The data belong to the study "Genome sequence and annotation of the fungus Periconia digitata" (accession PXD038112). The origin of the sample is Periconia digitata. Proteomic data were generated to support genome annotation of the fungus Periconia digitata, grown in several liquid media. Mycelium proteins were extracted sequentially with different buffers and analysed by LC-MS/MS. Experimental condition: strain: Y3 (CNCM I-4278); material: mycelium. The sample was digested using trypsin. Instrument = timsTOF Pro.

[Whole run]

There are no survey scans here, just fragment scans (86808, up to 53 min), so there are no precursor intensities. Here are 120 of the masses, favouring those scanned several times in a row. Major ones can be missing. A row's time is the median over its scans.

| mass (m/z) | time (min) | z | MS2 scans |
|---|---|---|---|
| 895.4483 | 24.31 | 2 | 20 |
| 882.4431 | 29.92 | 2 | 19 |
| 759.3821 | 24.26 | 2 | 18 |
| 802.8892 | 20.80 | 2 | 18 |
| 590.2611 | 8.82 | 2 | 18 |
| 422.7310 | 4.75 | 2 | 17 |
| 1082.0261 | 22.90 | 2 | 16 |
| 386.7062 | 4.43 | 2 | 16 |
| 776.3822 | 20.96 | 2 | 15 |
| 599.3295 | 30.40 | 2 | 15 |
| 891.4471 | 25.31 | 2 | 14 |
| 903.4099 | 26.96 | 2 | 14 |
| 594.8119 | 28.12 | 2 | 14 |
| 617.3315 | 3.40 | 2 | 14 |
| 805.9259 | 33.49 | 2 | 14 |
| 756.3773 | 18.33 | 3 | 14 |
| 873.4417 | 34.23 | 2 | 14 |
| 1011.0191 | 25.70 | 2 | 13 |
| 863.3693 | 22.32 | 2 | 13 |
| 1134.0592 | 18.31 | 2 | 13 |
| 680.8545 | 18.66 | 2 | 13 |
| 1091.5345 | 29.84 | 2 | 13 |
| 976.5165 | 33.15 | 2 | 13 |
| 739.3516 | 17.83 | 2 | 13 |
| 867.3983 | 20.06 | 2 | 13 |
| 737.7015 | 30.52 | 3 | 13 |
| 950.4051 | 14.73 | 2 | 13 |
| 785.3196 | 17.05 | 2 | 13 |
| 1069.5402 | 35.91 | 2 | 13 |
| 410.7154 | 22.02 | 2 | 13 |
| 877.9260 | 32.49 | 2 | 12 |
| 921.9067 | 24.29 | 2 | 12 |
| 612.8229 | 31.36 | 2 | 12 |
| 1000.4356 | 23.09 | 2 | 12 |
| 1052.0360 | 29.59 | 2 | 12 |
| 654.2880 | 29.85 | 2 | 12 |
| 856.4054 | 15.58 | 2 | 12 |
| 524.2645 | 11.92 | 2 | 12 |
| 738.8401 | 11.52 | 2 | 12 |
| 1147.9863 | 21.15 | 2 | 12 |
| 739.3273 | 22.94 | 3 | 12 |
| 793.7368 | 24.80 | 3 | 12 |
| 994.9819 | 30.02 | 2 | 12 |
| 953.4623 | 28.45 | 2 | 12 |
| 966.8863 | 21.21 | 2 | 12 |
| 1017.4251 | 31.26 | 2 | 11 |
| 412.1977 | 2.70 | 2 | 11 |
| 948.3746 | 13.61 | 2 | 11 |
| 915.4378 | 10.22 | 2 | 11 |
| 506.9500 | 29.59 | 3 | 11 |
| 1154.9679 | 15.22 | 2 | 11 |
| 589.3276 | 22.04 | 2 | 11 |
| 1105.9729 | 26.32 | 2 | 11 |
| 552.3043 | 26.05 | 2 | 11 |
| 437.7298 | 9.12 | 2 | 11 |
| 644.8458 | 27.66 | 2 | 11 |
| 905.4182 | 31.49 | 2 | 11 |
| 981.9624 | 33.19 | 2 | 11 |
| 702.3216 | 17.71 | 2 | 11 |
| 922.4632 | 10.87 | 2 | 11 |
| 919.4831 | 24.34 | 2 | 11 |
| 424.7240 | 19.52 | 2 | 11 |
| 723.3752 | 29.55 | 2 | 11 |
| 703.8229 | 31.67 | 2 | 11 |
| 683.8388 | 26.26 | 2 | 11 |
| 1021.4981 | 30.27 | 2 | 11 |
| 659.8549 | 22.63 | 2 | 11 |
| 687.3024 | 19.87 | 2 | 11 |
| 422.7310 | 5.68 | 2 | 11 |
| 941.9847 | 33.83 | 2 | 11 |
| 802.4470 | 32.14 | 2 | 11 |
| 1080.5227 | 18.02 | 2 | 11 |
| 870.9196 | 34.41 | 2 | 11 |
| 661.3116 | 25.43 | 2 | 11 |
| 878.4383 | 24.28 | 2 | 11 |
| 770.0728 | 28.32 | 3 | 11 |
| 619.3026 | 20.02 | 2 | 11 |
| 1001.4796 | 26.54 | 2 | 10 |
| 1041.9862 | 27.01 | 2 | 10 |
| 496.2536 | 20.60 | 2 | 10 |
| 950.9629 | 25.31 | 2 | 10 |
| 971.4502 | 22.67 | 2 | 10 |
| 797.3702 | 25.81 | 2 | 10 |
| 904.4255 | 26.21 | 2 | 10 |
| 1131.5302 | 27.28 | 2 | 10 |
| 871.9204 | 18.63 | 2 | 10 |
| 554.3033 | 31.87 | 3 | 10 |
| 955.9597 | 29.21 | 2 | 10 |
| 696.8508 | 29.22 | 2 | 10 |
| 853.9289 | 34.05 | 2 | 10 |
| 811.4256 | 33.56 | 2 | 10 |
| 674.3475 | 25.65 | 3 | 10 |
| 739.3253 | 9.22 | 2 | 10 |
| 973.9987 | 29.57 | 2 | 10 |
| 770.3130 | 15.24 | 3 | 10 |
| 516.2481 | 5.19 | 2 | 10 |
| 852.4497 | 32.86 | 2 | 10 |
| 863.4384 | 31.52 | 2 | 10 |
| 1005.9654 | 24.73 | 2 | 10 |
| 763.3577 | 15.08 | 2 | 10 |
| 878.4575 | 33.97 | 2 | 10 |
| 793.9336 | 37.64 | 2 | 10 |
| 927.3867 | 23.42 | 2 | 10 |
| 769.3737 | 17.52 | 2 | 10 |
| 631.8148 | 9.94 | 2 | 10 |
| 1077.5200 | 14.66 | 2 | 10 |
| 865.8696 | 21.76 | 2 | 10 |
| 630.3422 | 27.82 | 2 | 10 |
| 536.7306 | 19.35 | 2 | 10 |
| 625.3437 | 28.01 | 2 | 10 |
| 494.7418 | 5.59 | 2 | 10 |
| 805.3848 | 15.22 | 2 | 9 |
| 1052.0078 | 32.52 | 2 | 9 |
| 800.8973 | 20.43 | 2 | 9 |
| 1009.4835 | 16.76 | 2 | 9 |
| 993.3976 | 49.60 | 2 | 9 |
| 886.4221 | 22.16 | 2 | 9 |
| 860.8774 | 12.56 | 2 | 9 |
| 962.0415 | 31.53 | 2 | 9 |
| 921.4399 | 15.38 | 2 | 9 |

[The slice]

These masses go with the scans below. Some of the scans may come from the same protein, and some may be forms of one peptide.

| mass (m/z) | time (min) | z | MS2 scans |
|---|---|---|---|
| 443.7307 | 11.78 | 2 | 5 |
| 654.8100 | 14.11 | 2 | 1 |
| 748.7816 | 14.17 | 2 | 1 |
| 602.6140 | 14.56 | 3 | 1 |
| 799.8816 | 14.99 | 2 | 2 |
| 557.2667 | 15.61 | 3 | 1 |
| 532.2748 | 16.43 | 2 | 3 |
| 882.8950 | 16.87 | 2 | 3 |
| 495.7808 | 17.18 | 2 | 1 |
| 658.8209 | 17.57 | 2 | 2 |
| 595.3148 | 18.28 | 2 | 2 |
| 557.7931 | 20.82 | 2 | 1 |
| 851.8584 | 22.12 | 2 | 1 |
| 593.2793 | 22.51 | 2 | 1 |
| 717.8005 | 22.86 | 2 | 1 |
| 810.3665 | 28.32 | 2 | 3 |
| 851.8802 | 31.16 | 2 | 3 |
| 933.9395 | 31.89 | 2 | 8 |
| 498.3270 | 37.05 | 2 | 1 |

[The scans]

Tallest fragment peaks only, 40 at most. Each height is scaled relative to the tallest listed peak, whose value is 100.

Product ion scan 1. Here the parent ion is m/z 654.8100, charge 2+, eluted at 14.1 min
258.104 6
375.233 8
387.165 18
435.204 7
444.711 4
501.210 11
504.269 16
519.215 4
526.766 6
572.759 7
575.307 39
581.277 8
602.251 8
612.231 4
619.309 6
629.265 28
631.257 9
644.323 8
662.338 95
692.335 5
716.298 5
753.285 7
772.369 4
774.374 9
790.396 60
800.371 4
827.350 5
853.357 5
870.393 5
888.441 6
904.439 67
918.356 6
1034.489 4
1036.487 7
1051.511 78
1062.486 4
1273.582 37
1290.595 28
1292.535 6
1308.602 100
Peak annotations:
* 375.23 = y3 +LSR
* 504.27 = y4 +E
* 575.31 = y5 +A
* 662.34 = y6 +S
* 790.40 = y7 +Q
* 904.44 = y8 +N
* 1051.51 = y9 +F
* 258.10 = b2 +EQ
* 519.22 = b4 +FN
* 644.32 = y6-H2O
* 1034.49 = y9-NH3
* 581.28 = y10-H2O^2
* 387.17 = b3-H2O
* 501.21 = b4-H2O
* 629.27 = b5-H2O
* 716.30 = b6-H2O
* 1308.60 = prec
Peptide: EQFNQSAELSR
Chance of being right: 99%
Source protein: Uncharacterized protein (PDIGIT_LOCUS8132, A0A9W4UF52)

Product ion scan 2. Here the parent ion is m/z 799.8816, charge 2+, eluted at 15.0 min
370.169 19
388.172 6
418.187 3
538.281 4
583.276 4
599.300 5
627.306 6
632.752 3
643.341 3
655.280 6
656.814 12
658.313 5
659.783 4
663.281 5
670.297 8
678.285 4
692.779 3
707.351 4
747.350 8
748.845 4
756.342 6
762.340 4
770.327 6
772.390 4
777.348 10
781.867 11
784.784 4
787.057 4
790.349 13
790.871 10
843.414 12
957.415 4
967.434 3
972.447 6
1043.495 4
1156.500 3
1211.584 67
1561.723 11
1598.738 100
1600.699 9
Peak annotations:
* 643.34 = y6
* 772.39 = y7 +E
* 843.41 = y8 +A
* 972.45 = y9 +E
* 1043.50 = y10 +A
* 1211.58 = y12 +PA
* 656.81 = y13^2 +T
* 707.35 = y14^2 +T
* 627.31 = b8
* 756.34 = b9 +E
* 1156.50 = b13
* 370.17 = b5-H2O
* 790.87 = prec-H2O^2
Peptide: GGATTPAAEAEAEAQPK
Chance of being right: 99%
Source protein: Translocation protein SEC62 (PDIGIT_LOCUS7103, A0A9W4UEV4)

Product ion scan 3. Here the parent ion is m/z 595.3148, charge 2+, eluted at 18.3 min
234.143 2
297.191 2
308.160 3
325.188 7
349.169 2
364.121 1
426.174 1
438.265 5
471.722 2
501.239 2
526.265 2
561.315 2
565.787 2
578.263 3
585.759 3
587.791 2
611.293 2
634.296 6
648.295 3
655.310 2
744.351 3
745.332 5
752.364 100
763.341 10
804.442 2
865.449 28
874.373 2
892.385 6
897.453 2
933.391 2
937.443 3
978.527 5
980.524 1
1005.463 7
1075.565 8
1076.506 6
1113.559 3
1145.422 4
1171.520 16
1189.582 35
Peak annotations:
* 526.27 = y4
* 655.31 = y5 +E
* 752.36 = y6 +P
* 865.45 = y7 +L
* 978.53 = y8 +L
* 1075.57 = y9 +P
* 325.19 = b3 +NPL
* 438.27 = b4 +L
* 308.16 = b3-NH3
* 297.19 = a3
Peptide: NPLLPEVHDR
Chance of being right: 99%
Source protein: Translocation protein SEC62 (PDIGIT_LOCUS7103, A0A9W4UEV4)

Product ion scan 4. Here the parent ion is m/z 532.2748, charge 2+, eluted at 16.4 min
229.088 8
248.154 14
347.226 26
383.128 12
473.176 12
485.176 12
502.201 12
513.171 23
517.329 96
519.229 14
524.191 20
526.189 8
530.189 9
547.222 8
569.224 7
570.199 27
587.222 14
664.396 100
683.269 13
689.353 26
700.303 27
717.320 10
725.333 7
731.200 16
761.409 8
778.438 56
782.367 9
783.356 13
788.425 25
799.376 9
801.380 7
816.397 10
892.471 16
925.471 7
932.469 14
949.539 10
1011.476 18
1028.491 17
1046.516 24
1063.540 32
Peak annotations:
* 248.15 = y2 +TK
* 347.23 = y3 +V
* 517.33 = y5 +GI
* 664.40 = y6 +F
* 778.44 = y7 +N
* 892.47 = y8 +N
* 547.22 = b6
* 717.32 = b8 +GI
* 816.40 = b9 +V
* 761.41 = y7-NH3
* 932.47 = y9-NH3
* 383.13 = b5-NH3
* 530.19 = b6-NH3
* 587.22 = b7-NH3
* 700.30 = b8-NH3
* 799.38 = b9-NH3
* 519.23 = a6
* 1063.54 = prec
Peptide: GGGNNFGIVTK
Chance of being right: 99%
Source protein: FAD-binding PCMH-type domain-containing protein (PDIGIT_LOCUS9646, A0A9W4XM03)

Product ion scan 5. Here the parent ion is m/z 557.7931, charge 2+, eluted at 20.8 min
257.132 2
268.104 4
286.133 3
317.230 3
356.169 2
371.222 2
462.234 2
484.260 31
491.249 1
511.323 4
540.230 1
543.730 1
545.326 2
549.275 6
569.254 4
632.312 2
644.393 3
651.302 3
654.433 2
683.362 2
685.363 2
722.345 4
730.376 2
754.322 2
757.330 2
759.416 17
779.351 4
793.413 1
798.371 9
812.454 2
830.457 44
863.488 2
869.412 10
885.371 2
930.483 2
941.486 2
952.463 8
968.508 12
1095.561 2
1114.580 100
Peak annotations:
* 545.33 = y5
* 644.39 = y6 +V
* 759.42 = y7 +D
* 830.46 = y8 +A
* 484.26 = y9^2 +H
* 356.17 = b3 +FHA
* 798.37 = b7
* 869.41 = b8 +A
* 812.45 = y8-H2O
* 549.28 = prec-NH3^2
* 1114.58 = prec
Peptide: FHADVIDAVK
Chance of being right: 99%
Source protein: FAD-binding PCMH-type domain-containing protein (PDIGIT_LOCUS9646, A0A9W4XM03)

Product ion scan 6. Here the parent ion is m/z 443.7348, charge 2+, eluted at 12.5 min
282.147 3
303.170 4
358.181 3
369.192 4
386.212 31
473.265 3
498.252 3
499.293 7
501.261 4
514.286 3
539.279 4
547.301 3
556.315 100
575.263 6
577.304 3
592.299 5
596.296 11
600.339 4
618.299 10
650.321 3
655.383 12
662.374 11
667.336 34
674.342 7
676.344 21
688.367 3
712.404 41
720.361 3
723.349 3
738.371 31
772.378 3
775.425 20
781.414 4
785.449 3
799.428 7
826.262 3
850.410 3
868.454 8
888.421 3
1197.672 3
Peak annotations:
* 386.21 = y4
* 499.29 = y5 +L
* 556.32 = y6 +G
* 655.38 = y7 +V
* 712.40 = y8 +G
* 799.43 = y9 +S
* 501.26 = b6
* 781.41 = y9-H2O
* 473.27 = a6
Peptide: SSGVGLPGGR
Chance of being right: 99%
Source protein: Phosphodiesterase (PDIGIT_LOCUS8970, A0A9W4UJL2)

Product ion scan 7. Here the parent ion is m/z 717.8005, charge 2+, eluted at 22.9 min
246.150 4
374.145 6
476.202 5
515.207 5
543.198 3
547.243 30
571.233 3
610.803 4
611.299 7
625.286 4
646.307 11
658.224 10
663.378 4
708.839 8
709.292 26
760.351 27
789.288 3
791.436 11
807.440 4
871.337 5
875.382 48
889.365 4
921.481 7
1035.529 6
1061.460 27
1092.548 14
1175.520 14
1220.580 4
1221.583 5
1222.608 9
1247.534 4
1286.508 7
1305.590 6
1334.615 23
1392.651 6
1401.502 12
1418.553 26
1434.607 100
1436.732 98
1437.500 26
Peak annotations:
* 246.15 = y2 +AR
* 476.20 = y4 +DD
* 547.24 = y5 +A
* 646.31 = y6 +V
* 760.35 = y7 +N
* 875.38 = y8 +D
* 1061.46 = y9 +W
* 1175.52 = y10 +N
* 374.15 = b4
* 789.29 = b7 +WDN
* 1286.51 = y12-NH3
* 543.20 = b5-NH3
* 658.22 = b6-NH3
* 871.34 = b8-NH3
* 709.29 = prec-NH3^2
Peptide: MGANWDNVADDAR
Chance of being right: 99%
Source protein: FAD-binding PCMH-type domain-containing protein (PDIGIT_LOCUS9646, A0A9W4XM03)

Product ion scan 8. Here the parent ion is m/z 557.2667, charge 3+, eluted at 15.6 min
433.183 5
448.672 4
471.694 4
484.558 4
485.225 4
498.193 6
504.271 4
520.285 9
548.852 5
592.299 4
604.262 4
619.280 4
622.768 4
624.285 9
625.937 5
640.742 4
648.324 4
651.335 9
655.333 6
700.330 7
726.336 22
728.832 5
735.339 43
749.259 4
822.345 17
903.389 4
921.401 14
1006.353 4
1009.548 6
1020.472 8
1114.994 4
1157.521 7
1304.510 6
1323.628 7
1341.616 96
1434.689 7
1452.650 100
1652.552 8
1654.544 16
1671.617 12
Peak annotations:
* 604.26 = y5
* 822.35 = y7 +SM
* 921.40 = y8 +V
* 1020.47 = y9 +V
* 1157.52 = y10 +H
* 1341.62 = y12 +PS
* 735.34 = y13^2 +Q
* 903.39 = y8-H2O
* 1452.65 = y13-NH3
* 726.34 = y13-H2O^2
* 520.29 = int(PSHVV)
Peptide: SIQPSHVVSMENADR
Chance of being right: 99%
Source protein: Phosphodiesterase (PDIGIT_LOCUS8970, A0A9W4UJL2)

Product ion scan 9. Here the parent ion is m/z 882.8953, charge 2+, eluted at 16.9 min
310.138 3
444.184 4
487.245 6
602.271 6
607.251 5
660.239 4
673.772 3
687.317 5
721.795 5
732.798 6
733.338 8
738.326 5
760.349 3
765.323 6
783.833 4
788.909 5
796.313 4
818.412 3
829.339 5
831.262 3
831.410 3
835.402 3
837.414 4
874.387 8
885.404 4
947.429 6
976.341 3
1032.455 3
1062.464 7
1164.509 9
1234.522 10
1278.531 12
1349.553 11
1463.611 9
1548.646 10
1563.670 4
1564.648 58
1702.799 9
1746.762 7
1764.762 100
Peak annotations:
* 733.34 = y7
* 947.43 = y9 +DV
* 1062.46 = y10 +D
* 1278.53 = y12 +DT
* 1349.55 = y13 +A
* 1463.61 = y14 +N
* 1564.65 = y15 +T
* 487.25 = b5
* 602.27 = b6 +D
* 1032.46 = b10
* 874.39 = prec-NH3^2
* 1764.76 = prec
Peptide: SITNADTDDVDEGGEVK
Chance of being right: 90%
Source protein: Histone acetyltransferase (PDIGIT_LOCUS3647, A0A9W4XG40)

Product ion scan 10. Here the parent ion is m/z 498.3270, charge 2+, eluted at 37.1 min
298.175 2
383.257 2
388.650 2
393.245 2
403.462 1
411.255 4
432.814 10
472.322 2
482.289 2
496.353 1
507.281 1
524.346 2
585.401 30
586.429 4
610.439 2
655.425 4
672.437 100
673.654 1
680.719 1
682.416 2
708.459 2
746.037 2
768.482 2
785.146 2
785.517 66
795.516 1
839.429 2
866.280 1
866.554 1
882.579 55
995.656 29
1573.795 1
Peak annotations:
* 472.32 = y4
* 585.40 = y5 +L
* 672.44 = y6 +S
* 785.52 = y7 +L
* 882.58 = y8 +P
* 411.26 = b4
* 524.35 = b5 +L
* 708.46 = b7 +LA
* 655.43 = y6-NH3
* 768.48 = y7-NH3
* 393.25 = b4-H2O
* 995.66 = prec
* 298.18 = int(PLS)
Peptide: LPLSLLALR
Chance of being right: 99%
Source protein: Translocation protein SEC62 (PDIGIT_LOCUS7103, A0A9W4UEV4)

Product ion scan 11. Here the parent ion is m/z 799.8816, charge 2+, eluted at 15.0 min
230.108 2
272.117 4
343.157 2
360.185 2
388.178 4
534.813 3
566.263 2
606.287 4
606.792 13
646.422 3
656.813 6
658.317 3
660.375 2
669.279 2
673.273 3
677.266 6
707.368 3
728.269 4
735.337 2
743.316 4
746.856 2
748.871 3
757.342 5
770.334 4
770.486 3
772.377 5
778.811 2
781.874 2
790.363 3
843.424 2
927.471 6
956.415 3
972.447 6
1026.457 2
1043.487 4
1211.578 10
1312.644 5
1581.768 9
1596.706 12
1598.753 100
Same precursor as scan 2 and at about the same time. Recurring here: scan 2's y7, y8, y9, y10, y12 and y13^2.
Peak annotations:
* 772.38 = y7
* 843.42 = y8 +A
* 972.45 = y9 +E
* 1043.49 = y10 +A
* 1211.58 = y12 +PA
* 606.29 = y12^2
* 1312.64 = y13 +T
* 656.81 = y13^2
* 388.18 = b5
* 956.42 = b11
* 1026.46 = y10-NH3
* 360.19 = a5
* 1598.75 = prec
Peptide: GGATTPAAEAEAEAQPK
Chance of being right: 90%
Source protein: Translocation protein SEC62 (PDIGIT_LOCUS7103, A0A9W4UEV4)

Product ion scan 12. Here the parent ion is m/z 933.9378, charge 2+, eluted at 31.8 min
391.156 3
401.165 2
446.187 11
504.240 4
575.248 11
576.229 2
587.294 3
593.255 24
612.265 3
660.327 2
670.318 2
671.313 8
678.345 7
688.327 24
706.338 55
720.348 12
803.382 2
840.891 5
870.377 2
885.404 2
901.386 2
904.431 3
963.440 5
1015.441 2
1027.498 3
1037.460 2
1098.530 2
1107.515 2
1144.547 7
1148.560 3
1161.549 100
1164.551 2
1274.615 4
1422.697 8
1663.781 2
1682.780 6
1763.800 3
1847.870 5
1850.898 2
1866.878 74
Peak annotations:
* 720.35 = y7
* 963.44 = y9 +GW
* 1161.55 = y11 +PT
* 1274.62 = y12 +I
* 446.19 = b4
* 593.26 = b5 +F
* 706.34 = b6 +I
* 803.38 = b7 +P
* 904.43 = b8 +T
* 575.25 = b5-H2O
* 576.23 = b5-NH3
* 688.33 = b6-H2O
* 678.35 = a6
* 1866.88 = prec
* 391.16 = int(NEF)
* 504.24 = int(NEFI)
Peptide: TTNEFIPTGWSSVDANK
Chance of being right: 90%
Source protein: ubiquitinyl hydrolase 1 (PDIGIT_LOCUS10732, A0A9W4ULP4)

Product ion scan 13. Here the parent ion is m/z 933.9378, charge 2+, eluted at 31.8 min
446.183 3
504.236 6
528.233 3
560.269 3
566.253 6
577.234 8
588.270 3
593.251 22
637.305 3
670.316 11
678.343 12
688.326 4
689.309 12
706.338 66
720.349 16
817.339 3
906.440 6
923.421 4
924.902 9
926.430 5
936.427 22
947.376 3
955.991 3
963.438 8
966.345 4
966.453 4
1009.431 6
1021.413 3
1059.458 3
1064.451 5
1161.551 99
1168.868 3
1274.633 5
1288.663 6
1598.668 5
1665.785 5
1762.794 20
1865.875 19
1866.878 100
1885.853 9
Same precursor as scan 12 and at about the same time. Recurring here: that scan's b4, b5, b6, y7, y9, y11 and y12.
Peak annotations:
* 720.35 = y7
* 906.44 = y8 +W
* 963.44 = y9 +G
* 1161.55 = y11 +PT
* 1274.63 = y12 +I
* 446.18 = b4
* 593.25 = b5 +F
* 706.34 = b6 +I
* 688.33 = b6-H2O
* 689.31 = b6-NH3
* 678.34 = a6
* 1866.88 = prec
Peptide: TTNEFIPTGWSSVDANK
Chance of being right: 90%
Source protein: ubiquitinyl hydrolase 1 (PDIGIT_LOCUS10732, A0A9W4ULP4)

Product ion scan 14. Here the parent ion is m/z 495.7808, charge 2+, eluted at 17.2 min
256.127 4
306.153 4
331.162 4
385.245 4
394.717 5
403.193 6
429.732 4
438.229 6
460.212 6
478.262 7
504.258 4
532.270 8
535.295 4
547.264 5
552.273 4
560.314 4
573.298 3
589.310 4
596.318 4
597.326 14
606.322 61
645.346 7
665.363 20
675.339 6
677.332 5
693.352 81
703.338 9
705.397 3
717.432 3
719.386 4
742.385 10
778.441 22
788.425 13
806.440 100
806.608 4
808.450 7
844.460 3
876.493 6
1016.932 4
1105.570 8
Peak annotations:
* 438.23 = y3 +YQK
* 606.32 = y5 +PA
* 693.35 = y6 +S
* 806.44 = y7 +L
* 385.25 = b4
* 844.46 = b8
* 675.34 = y6-H2O
* 788.43 = y7-H2O
* 394.72 = y7-H2O^2
* 256.13 = int(SPA)
Peptide: ALLSPAYQK
Chance of being right: 99%
Source protein: Translocation protein SEC62 (PDIGIT_LOCUS7103, A0A9W4UEV4)

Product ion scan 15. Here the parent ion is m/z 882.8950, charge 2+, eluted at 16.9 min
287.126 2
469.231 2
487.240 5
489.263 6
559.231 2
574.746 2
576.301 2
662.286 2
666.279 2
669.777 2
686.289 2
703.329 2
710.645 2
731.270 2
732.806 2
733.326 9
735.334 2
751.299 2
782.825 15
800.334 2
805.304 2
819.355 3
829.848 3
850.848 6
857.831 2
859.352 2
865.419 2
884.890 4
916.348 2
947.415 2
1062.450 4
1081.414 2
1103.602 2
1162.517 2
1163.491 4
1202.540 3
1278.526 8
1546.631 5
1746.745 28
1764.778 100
Same precursor as scan 9 and at about the same time. Shared peaks include scan 9's b5, y7, y9, y10 and y12.
Peak annotations:
* 489.26 = y5
* 733.33 = y7 +DE
* 947.42 = y9 +DV
* 1062.45 = y10 +D
* 1163.49 = y11 +T
* 1278.53 = y12 +D
* 782.83 = y15^2 +TNA
* 487.24 = b5
* 703.33 = b7 +DT
* 666.28 = y13-H2O^2
* 1546.63 = y15-H2O
* 469.23 = b5-H2O
* 686.29 = b7-NH3
* 800.33 = b8-H2O
* 916.35 = b9-NH3
Peptide: SITNADTDDVDEGGEVK
Chance of being right: 90%
Source protein: Histone acetyltransferase (PDIGIT_LOCUS3647, A0A9W4XG40)

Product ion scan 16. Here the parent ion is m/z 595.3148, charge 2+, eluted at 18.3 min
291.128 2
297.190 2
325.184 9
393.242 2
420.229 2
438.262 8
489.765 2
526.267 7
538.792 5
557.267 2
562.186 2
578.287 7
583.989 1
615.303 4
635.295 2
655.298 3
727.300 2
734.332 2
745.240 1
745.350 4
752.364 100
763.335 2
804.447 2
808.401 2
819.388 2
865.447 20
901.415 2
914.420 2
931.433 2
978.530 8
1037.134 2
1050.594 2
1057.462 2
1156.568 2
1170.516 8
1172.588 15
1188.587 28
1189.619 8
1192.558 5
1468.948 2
The same precursor as scan 3 and at about the same time. The peaks in common include scan 3's b3, b4, y4, y6, y7 and y8.
Peak annotations:
* 526.27 = y4
* 752.36 = y6 +PE
* 865.45 = y7 +L
* 978.53 = y8 +L
* 489.77 = y8^2
* 325.18 = b3 +NPL
* 438.26 = b4 +L
* 297.19 = a3
* 1189.62 = prec
Peptide: NPLLPEVHDR
Chance of being right: 90%
Source protein: Translocation protein SEC62 (PDIGIT_LOCUS7103, A0A9W4UEV4)

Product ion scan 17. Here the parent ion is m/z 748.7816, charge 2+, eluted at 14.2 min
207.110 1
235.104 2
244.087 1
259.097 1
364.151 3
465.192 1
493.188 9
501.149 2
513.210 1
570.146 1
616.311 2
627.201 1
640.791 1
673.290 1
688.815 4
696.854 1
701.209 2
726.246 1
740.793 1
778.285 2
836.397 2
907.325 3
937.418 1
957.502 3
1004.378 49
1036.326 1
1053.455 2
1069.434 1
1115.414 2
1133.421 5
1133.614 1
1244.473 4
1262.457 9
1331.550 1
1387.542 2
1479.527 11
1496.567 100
Peak annotations:
* 778.29 = y6
* 907.33 = y7 +E
* 1004.38 = y8 +P
* 1133.42 = y9 +E
* 1262.46 = y10 +E
* 235.10 = b2 +SF
* 364.15 = b3 +E
* 493.19 = b4 +E
* 1115.41 = y9-H2O
* 1244.47 = y10-H2O
* 207.11 = a2
* 1496.57 = prec
Peptide: SFEEPEDEDDER
Chance of being right: 90%
Source protein: ubiquitinyl hydrolase 1 (PDIGIT_LOCUS10732, A0A9W4ULP4)

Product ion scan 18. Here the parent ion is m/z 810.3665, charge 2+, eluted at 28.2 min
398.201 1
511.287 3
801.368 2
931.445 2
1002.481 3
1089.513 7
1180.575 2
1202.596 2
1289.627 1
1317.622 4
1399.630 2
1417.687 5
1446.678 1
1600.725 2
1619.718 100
Peak annotations:
* 1180.58 = y10
* 1317.62 = y11 +H
* 1446.68 = y12 +E
* 801.37 = prec-H2O^2
Peptide: [Acetyl]-MEHGAC[Carbamidomethyl]NVIYIDR
Chance of being right: 90%
Source protein: Phosphodiesterase (PDIGIT_LOCUS8970, A0A9W4UJL2)

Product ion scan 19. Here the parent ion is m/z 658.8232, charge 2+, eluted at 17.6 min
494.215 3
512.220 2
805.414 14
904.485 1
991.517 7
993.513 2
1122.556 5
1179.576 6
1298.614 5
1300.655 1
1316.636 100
Peak annotations:
* 805.41 = y6
* 904.49 = y7 +V
* 991.52 = y8 +S
* 1122.56 = y9 +M
* 1179.58 = y10 +G
* 494.22 = b5-H2O
* 1316.64 = prec
Peptide: HGMSVPEYIQR
Chance of being right: 99%
Source protein: Translocation protein SEC62 (PDIGIT_LOCUS7103, A0A9W4UEV4)

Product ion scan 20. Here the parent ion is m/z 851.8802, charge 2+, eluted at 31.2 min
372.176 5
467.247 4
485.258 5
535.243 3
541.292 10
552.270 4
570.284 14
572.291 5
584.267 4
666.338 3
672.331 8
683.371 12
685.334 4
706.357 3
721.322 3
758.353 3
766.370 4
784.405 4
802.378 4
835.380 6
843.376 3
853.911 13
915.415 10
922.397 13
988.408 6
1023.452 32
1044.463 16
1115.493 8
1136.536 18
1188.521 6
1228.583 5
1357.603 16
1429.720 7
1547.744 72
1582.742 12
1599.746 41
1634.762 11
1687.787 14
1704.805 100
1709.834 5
Peak annotations:
* 572.29 = y4
* 758.35 = y6 +DA
* 988.41 = y8 +DD
* 1188.52 = y10 +SL
* 584.27 = b6-H2O
* 843.38 = prec-NH3^2
Peptide: DANTLSLDDDAPNWR
Chance of being right: 90%
Source protein: Histone acetyltransferase (PDIGIT_LOCUS3647, A0A9W4XG40)

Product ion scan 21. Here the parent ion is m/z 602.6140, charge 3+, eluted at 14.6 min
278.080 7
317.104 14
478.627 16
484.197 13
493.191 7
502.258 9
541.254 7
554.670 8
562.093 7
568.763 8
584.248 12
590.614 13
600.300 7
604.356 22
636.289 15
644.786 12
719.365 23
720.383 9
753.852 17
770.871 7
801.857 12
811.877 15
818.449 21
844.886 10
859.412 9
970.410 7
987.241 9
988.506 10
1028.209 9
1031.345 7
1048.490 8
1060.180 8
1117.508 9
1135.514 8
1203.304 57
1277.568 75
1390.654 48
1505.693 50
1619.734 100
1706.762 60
Peak annotations:
* 719.37 = y6
* 818.45 = y7 +V
* 1048.49 = y9 +DD
* 1135.51 = y10 +S
* 1277.57 = y12 +AA
* 1390.65 = y13 +I
* 1505.69 = y14 +D
* 1619.73 = y15 +N
* 1706.76 = y16 +S
* 600.30 = b6
* 1117.51 = y10-H2O
* 801.86 = y15-NH3^2
* 844.89 = y16-H2O^2
* 970.41 = b10-H2O
* 317.10 = int(SND)
Peptide: VSNDIAASDDVDEATKR
Chance of being right: 99%
Source protein: Uncharacterized protein (PDIGIT_LOCUS8132, A0A9W4UF52)

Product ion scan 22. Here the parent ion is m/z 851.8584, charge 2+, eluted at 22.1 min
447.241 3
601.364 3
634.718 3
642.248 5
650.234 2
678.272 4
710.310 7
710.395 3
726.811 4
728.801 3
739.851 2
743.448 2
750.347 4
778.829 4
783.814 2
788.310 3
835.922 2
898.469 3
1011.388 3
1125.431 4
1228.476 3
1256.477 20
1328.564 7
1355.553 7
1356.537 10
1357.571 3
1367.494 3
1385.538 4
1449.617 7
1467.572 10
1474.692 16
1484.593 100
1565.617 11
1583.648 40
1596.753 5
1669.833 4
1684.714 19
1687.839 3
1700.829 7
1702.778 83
Peak annotations:
* 447.24 = y4
* 710.31 = b7
* 1011.39 = b10 +GED
* 1125.43 = b11 +N
* 1256.48 = b12 +M
* 1355.55 = b13 +V
* 678.27 = b13^2
* 1484.59 = b14 +E
* 1583.65 = b15 +V
* 1467.57 = b14-NH3
* 1565.62 = b15-H2O
* 783.81 = b15-NH3^2
* 1228.48 = a12
Peptide: VHDGSVDGEDNMVEVT
Chance of being right: 90%
Source protein: ubiquitinyl hydrolase 1 (PDIGIT_LOCUS10732, A0A9W4ULP4)

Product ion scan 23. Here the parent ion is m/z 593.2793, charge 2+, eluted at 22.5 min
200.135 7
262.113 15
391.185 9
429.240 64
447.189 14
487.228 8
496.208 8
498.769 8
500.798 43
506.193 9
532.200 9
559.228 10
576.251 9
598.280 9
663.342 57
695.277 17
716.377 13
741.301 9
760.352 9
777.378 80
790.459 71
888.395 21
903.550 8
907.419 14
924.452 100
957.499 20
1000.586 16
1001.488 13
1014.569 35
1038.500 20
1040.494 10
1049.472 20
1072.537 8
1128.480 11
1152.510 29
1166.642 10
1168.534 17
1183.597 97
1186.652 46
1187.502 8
Peak annotations:
* 429.24 = y4
* 663.34 = y6 +AY
* 777.38 = y7 +N
* 924.45 = y8 +F
* 1038.50 = y9 +N
* 262.11 = b2 +FN
* 760.35 = y7-NH3
* 907.42 = y8-NH3
* 506.19 = b4-NH3
* 576.25 = b5-H2O
Peptide: FNFNAYPQGK
Chance of being right: 99%
Source protein: FAD-binding PCMH-type domain-containing protein (PDIGIT_LOCUS9646, A0A9W4XM03)

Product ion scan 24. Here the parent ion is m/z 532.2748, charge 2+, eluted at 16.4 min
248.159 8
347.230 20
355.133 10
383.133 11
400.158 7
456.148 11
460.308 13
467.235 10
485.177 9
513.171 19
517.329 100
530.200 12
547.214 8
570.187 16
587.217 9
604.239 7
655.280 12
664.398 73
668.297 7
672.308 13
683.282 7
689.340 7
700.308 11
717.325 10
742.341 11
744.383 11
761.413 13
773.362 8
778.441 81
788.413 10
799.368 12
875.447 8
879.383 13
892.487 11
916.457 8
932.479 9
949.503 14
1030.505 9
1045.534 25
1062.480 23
The same precursor as scan 4 and at about the same time. Shared peaks include that scan's b6, b8, y2, y3, y5, y6, y7 and y8.
Peak annotations:
* 248.16 = y2 +TK
* 347.23 = y3 +V
* 460.31 = y4 +I
* 517.33 = y5 +G
* 664.40 = y6 +F
* 778.44 = y7 +N
* 892.49 = y8 +N
* 949.50 = y9 +G
* 400.16 = b5
* 547.21 = b6 +F
* 604.24 = b7 +G
* 717.33 = b8 +I
* 761.41 = y7-NH3
* 875.45 = y8-NH3
* 932.48 = y9-NH3
* 383.13 = b5-NH3
* 530.20 = b6-NH3
* 587.22 = b7-NH3
* 700.31 = b8-NH3
* 799.37 = b9-NH3
Peptide: GGGNNFGIVTK
Chance of being right: 99%
Source protein: FAD-binding PCMH-type domain-containing protein (PDIGIT_LOCUS9646, A0A9W4XM03)

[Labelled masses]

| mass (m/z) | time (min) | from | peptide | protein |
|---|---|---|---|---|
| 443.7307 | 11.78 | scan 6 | SSGVGLPGGR | Phosphodiesterase (A0A9W4UJL2) |
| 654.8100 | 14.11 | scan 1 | EQFNQSAELSR | Uncharacterized protein (A0A9W4UF52) |
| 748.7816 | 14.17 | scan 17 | SFEEPEDEDDER | ubiquitinyl hydrolase 1 (A0A9W4ULP4) |
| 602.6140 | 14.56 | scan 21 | VSNDIAASDDVDEATKR | Uncharacterized protein (A0A9W4UF52) |
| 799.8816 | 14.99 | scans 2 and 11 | GGATTPAAEAEAEAQPK | Translocation protein SEC62 (A0A9W4UEV4) |
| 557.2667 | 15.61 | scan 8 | SIQPSHVVSMENADR | Phosphodiesterase (A0A9W4UJL2) |
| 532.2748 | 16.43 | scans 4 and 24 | GGGNNFGIVTK | FAD-binding PCMH-type domain-containing protein (A0A9W4XM03) |
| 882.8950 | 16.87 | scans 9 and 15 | SITNADTDDVDEGGEVK | Histone acetyltransferase (A0A9W4XG40) |
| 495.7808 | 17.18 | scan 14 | ALLSPAYQK | Translocation protein SEC62 (A0A9W4UEV4) |
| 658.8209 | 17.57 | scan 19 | HGMSVPEYIQR | Translocation protein SEC62 (A0A9W4UEV4) |
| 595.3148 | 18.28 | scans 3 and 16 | NPLLPEVHDR | Translocation protein SEC62 (A0A9W4UEV4) |
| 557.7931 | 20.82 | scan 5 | FHADVIDAVK | FAD-binding PCMH-type domain-containing protein (A0A9W4XM03) |
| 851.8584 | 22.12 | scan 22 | VHDGSVDGEDNMVEVT | ubiquitinyl hydrolase 1 (A0A9W4ULP4) |
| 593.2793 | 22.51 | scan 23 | FNFNAYPQGK | FAD-binding PCMH-type domain-containing protein (A0A9W4XM03) |
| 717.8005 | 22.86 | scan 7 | MGANWDNVADDAR | FAD-binding PCMH-type domain-containing protein (A0A9W4XM03) |
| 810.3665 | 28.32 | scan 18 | [Acetyl]-MEHGAC[Carbamidomethyl]NVIYIDR | Phosphodiesterase (A0A9W4UJL2) |
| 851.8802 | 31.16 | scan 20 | DANTLSLDDDAPNWR | Histone acetyltransferase (A0A9W4XG40) |
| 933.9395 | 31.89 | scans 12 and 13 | TTNEFIPTGWSSVDANK | ubiquitinyl hydrolase 1 (A0A9W4ULP4) |
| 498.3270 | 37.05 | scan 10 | LPLSLLALR | Translocation protein SEC62 (A0A9W4UEV4) |

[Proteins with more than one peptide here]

- Scans 1 and 21: 2 peptides of Uncharacterized protein (PDIGIT_LOCUS8132, A0A9W4UF52). These scans cover residues 133-160 of its 174 residues.
- Scans 2, 3, 10, 11, 14, 16 and 19: 5 peptides of Translocation protein SEC62 (PDIGIT_LOCUS7103, A0A9W4UEV4). These scans cover residues 39-49, 121-129, 134-143, 153-161 and 339-355 of its 400 residues.
- Scans 4, 5, 7, 23 and 24: 4 peptides of FAD-binding PCMH-type domain-containing protein (PDIGIT_LOCUS9646, A0A9W4XM03). These scans cover residues 274-294, 468-480 and 484-493 of its 564 residues.
- Scans 6, 8 and 18: 3 peptides of Phosphodiesterase (PDIGIT_LOCUS8970, A0A9W4UJL2). These scans cover residues 1-13, 680-694 and 721-730 of its 975 residues.
- Scans 9, 15 and 20: 2 peptides of Histone acetyltransferase (PDIGIT_LOCUS3647, A0A9W4XG40). These scans cover residues 182-196 and 979-995 of its 1112 residues.
- Scans 12, 13, 17 and 22: 3 peptides of ubiquitinyl hydrolase 1 (PDIGIT_LOCUS10732, A0A9W4ULP4). These scans cover residues 1093-1108, 1151-1167 and 1280-1291 of its 1692 residues.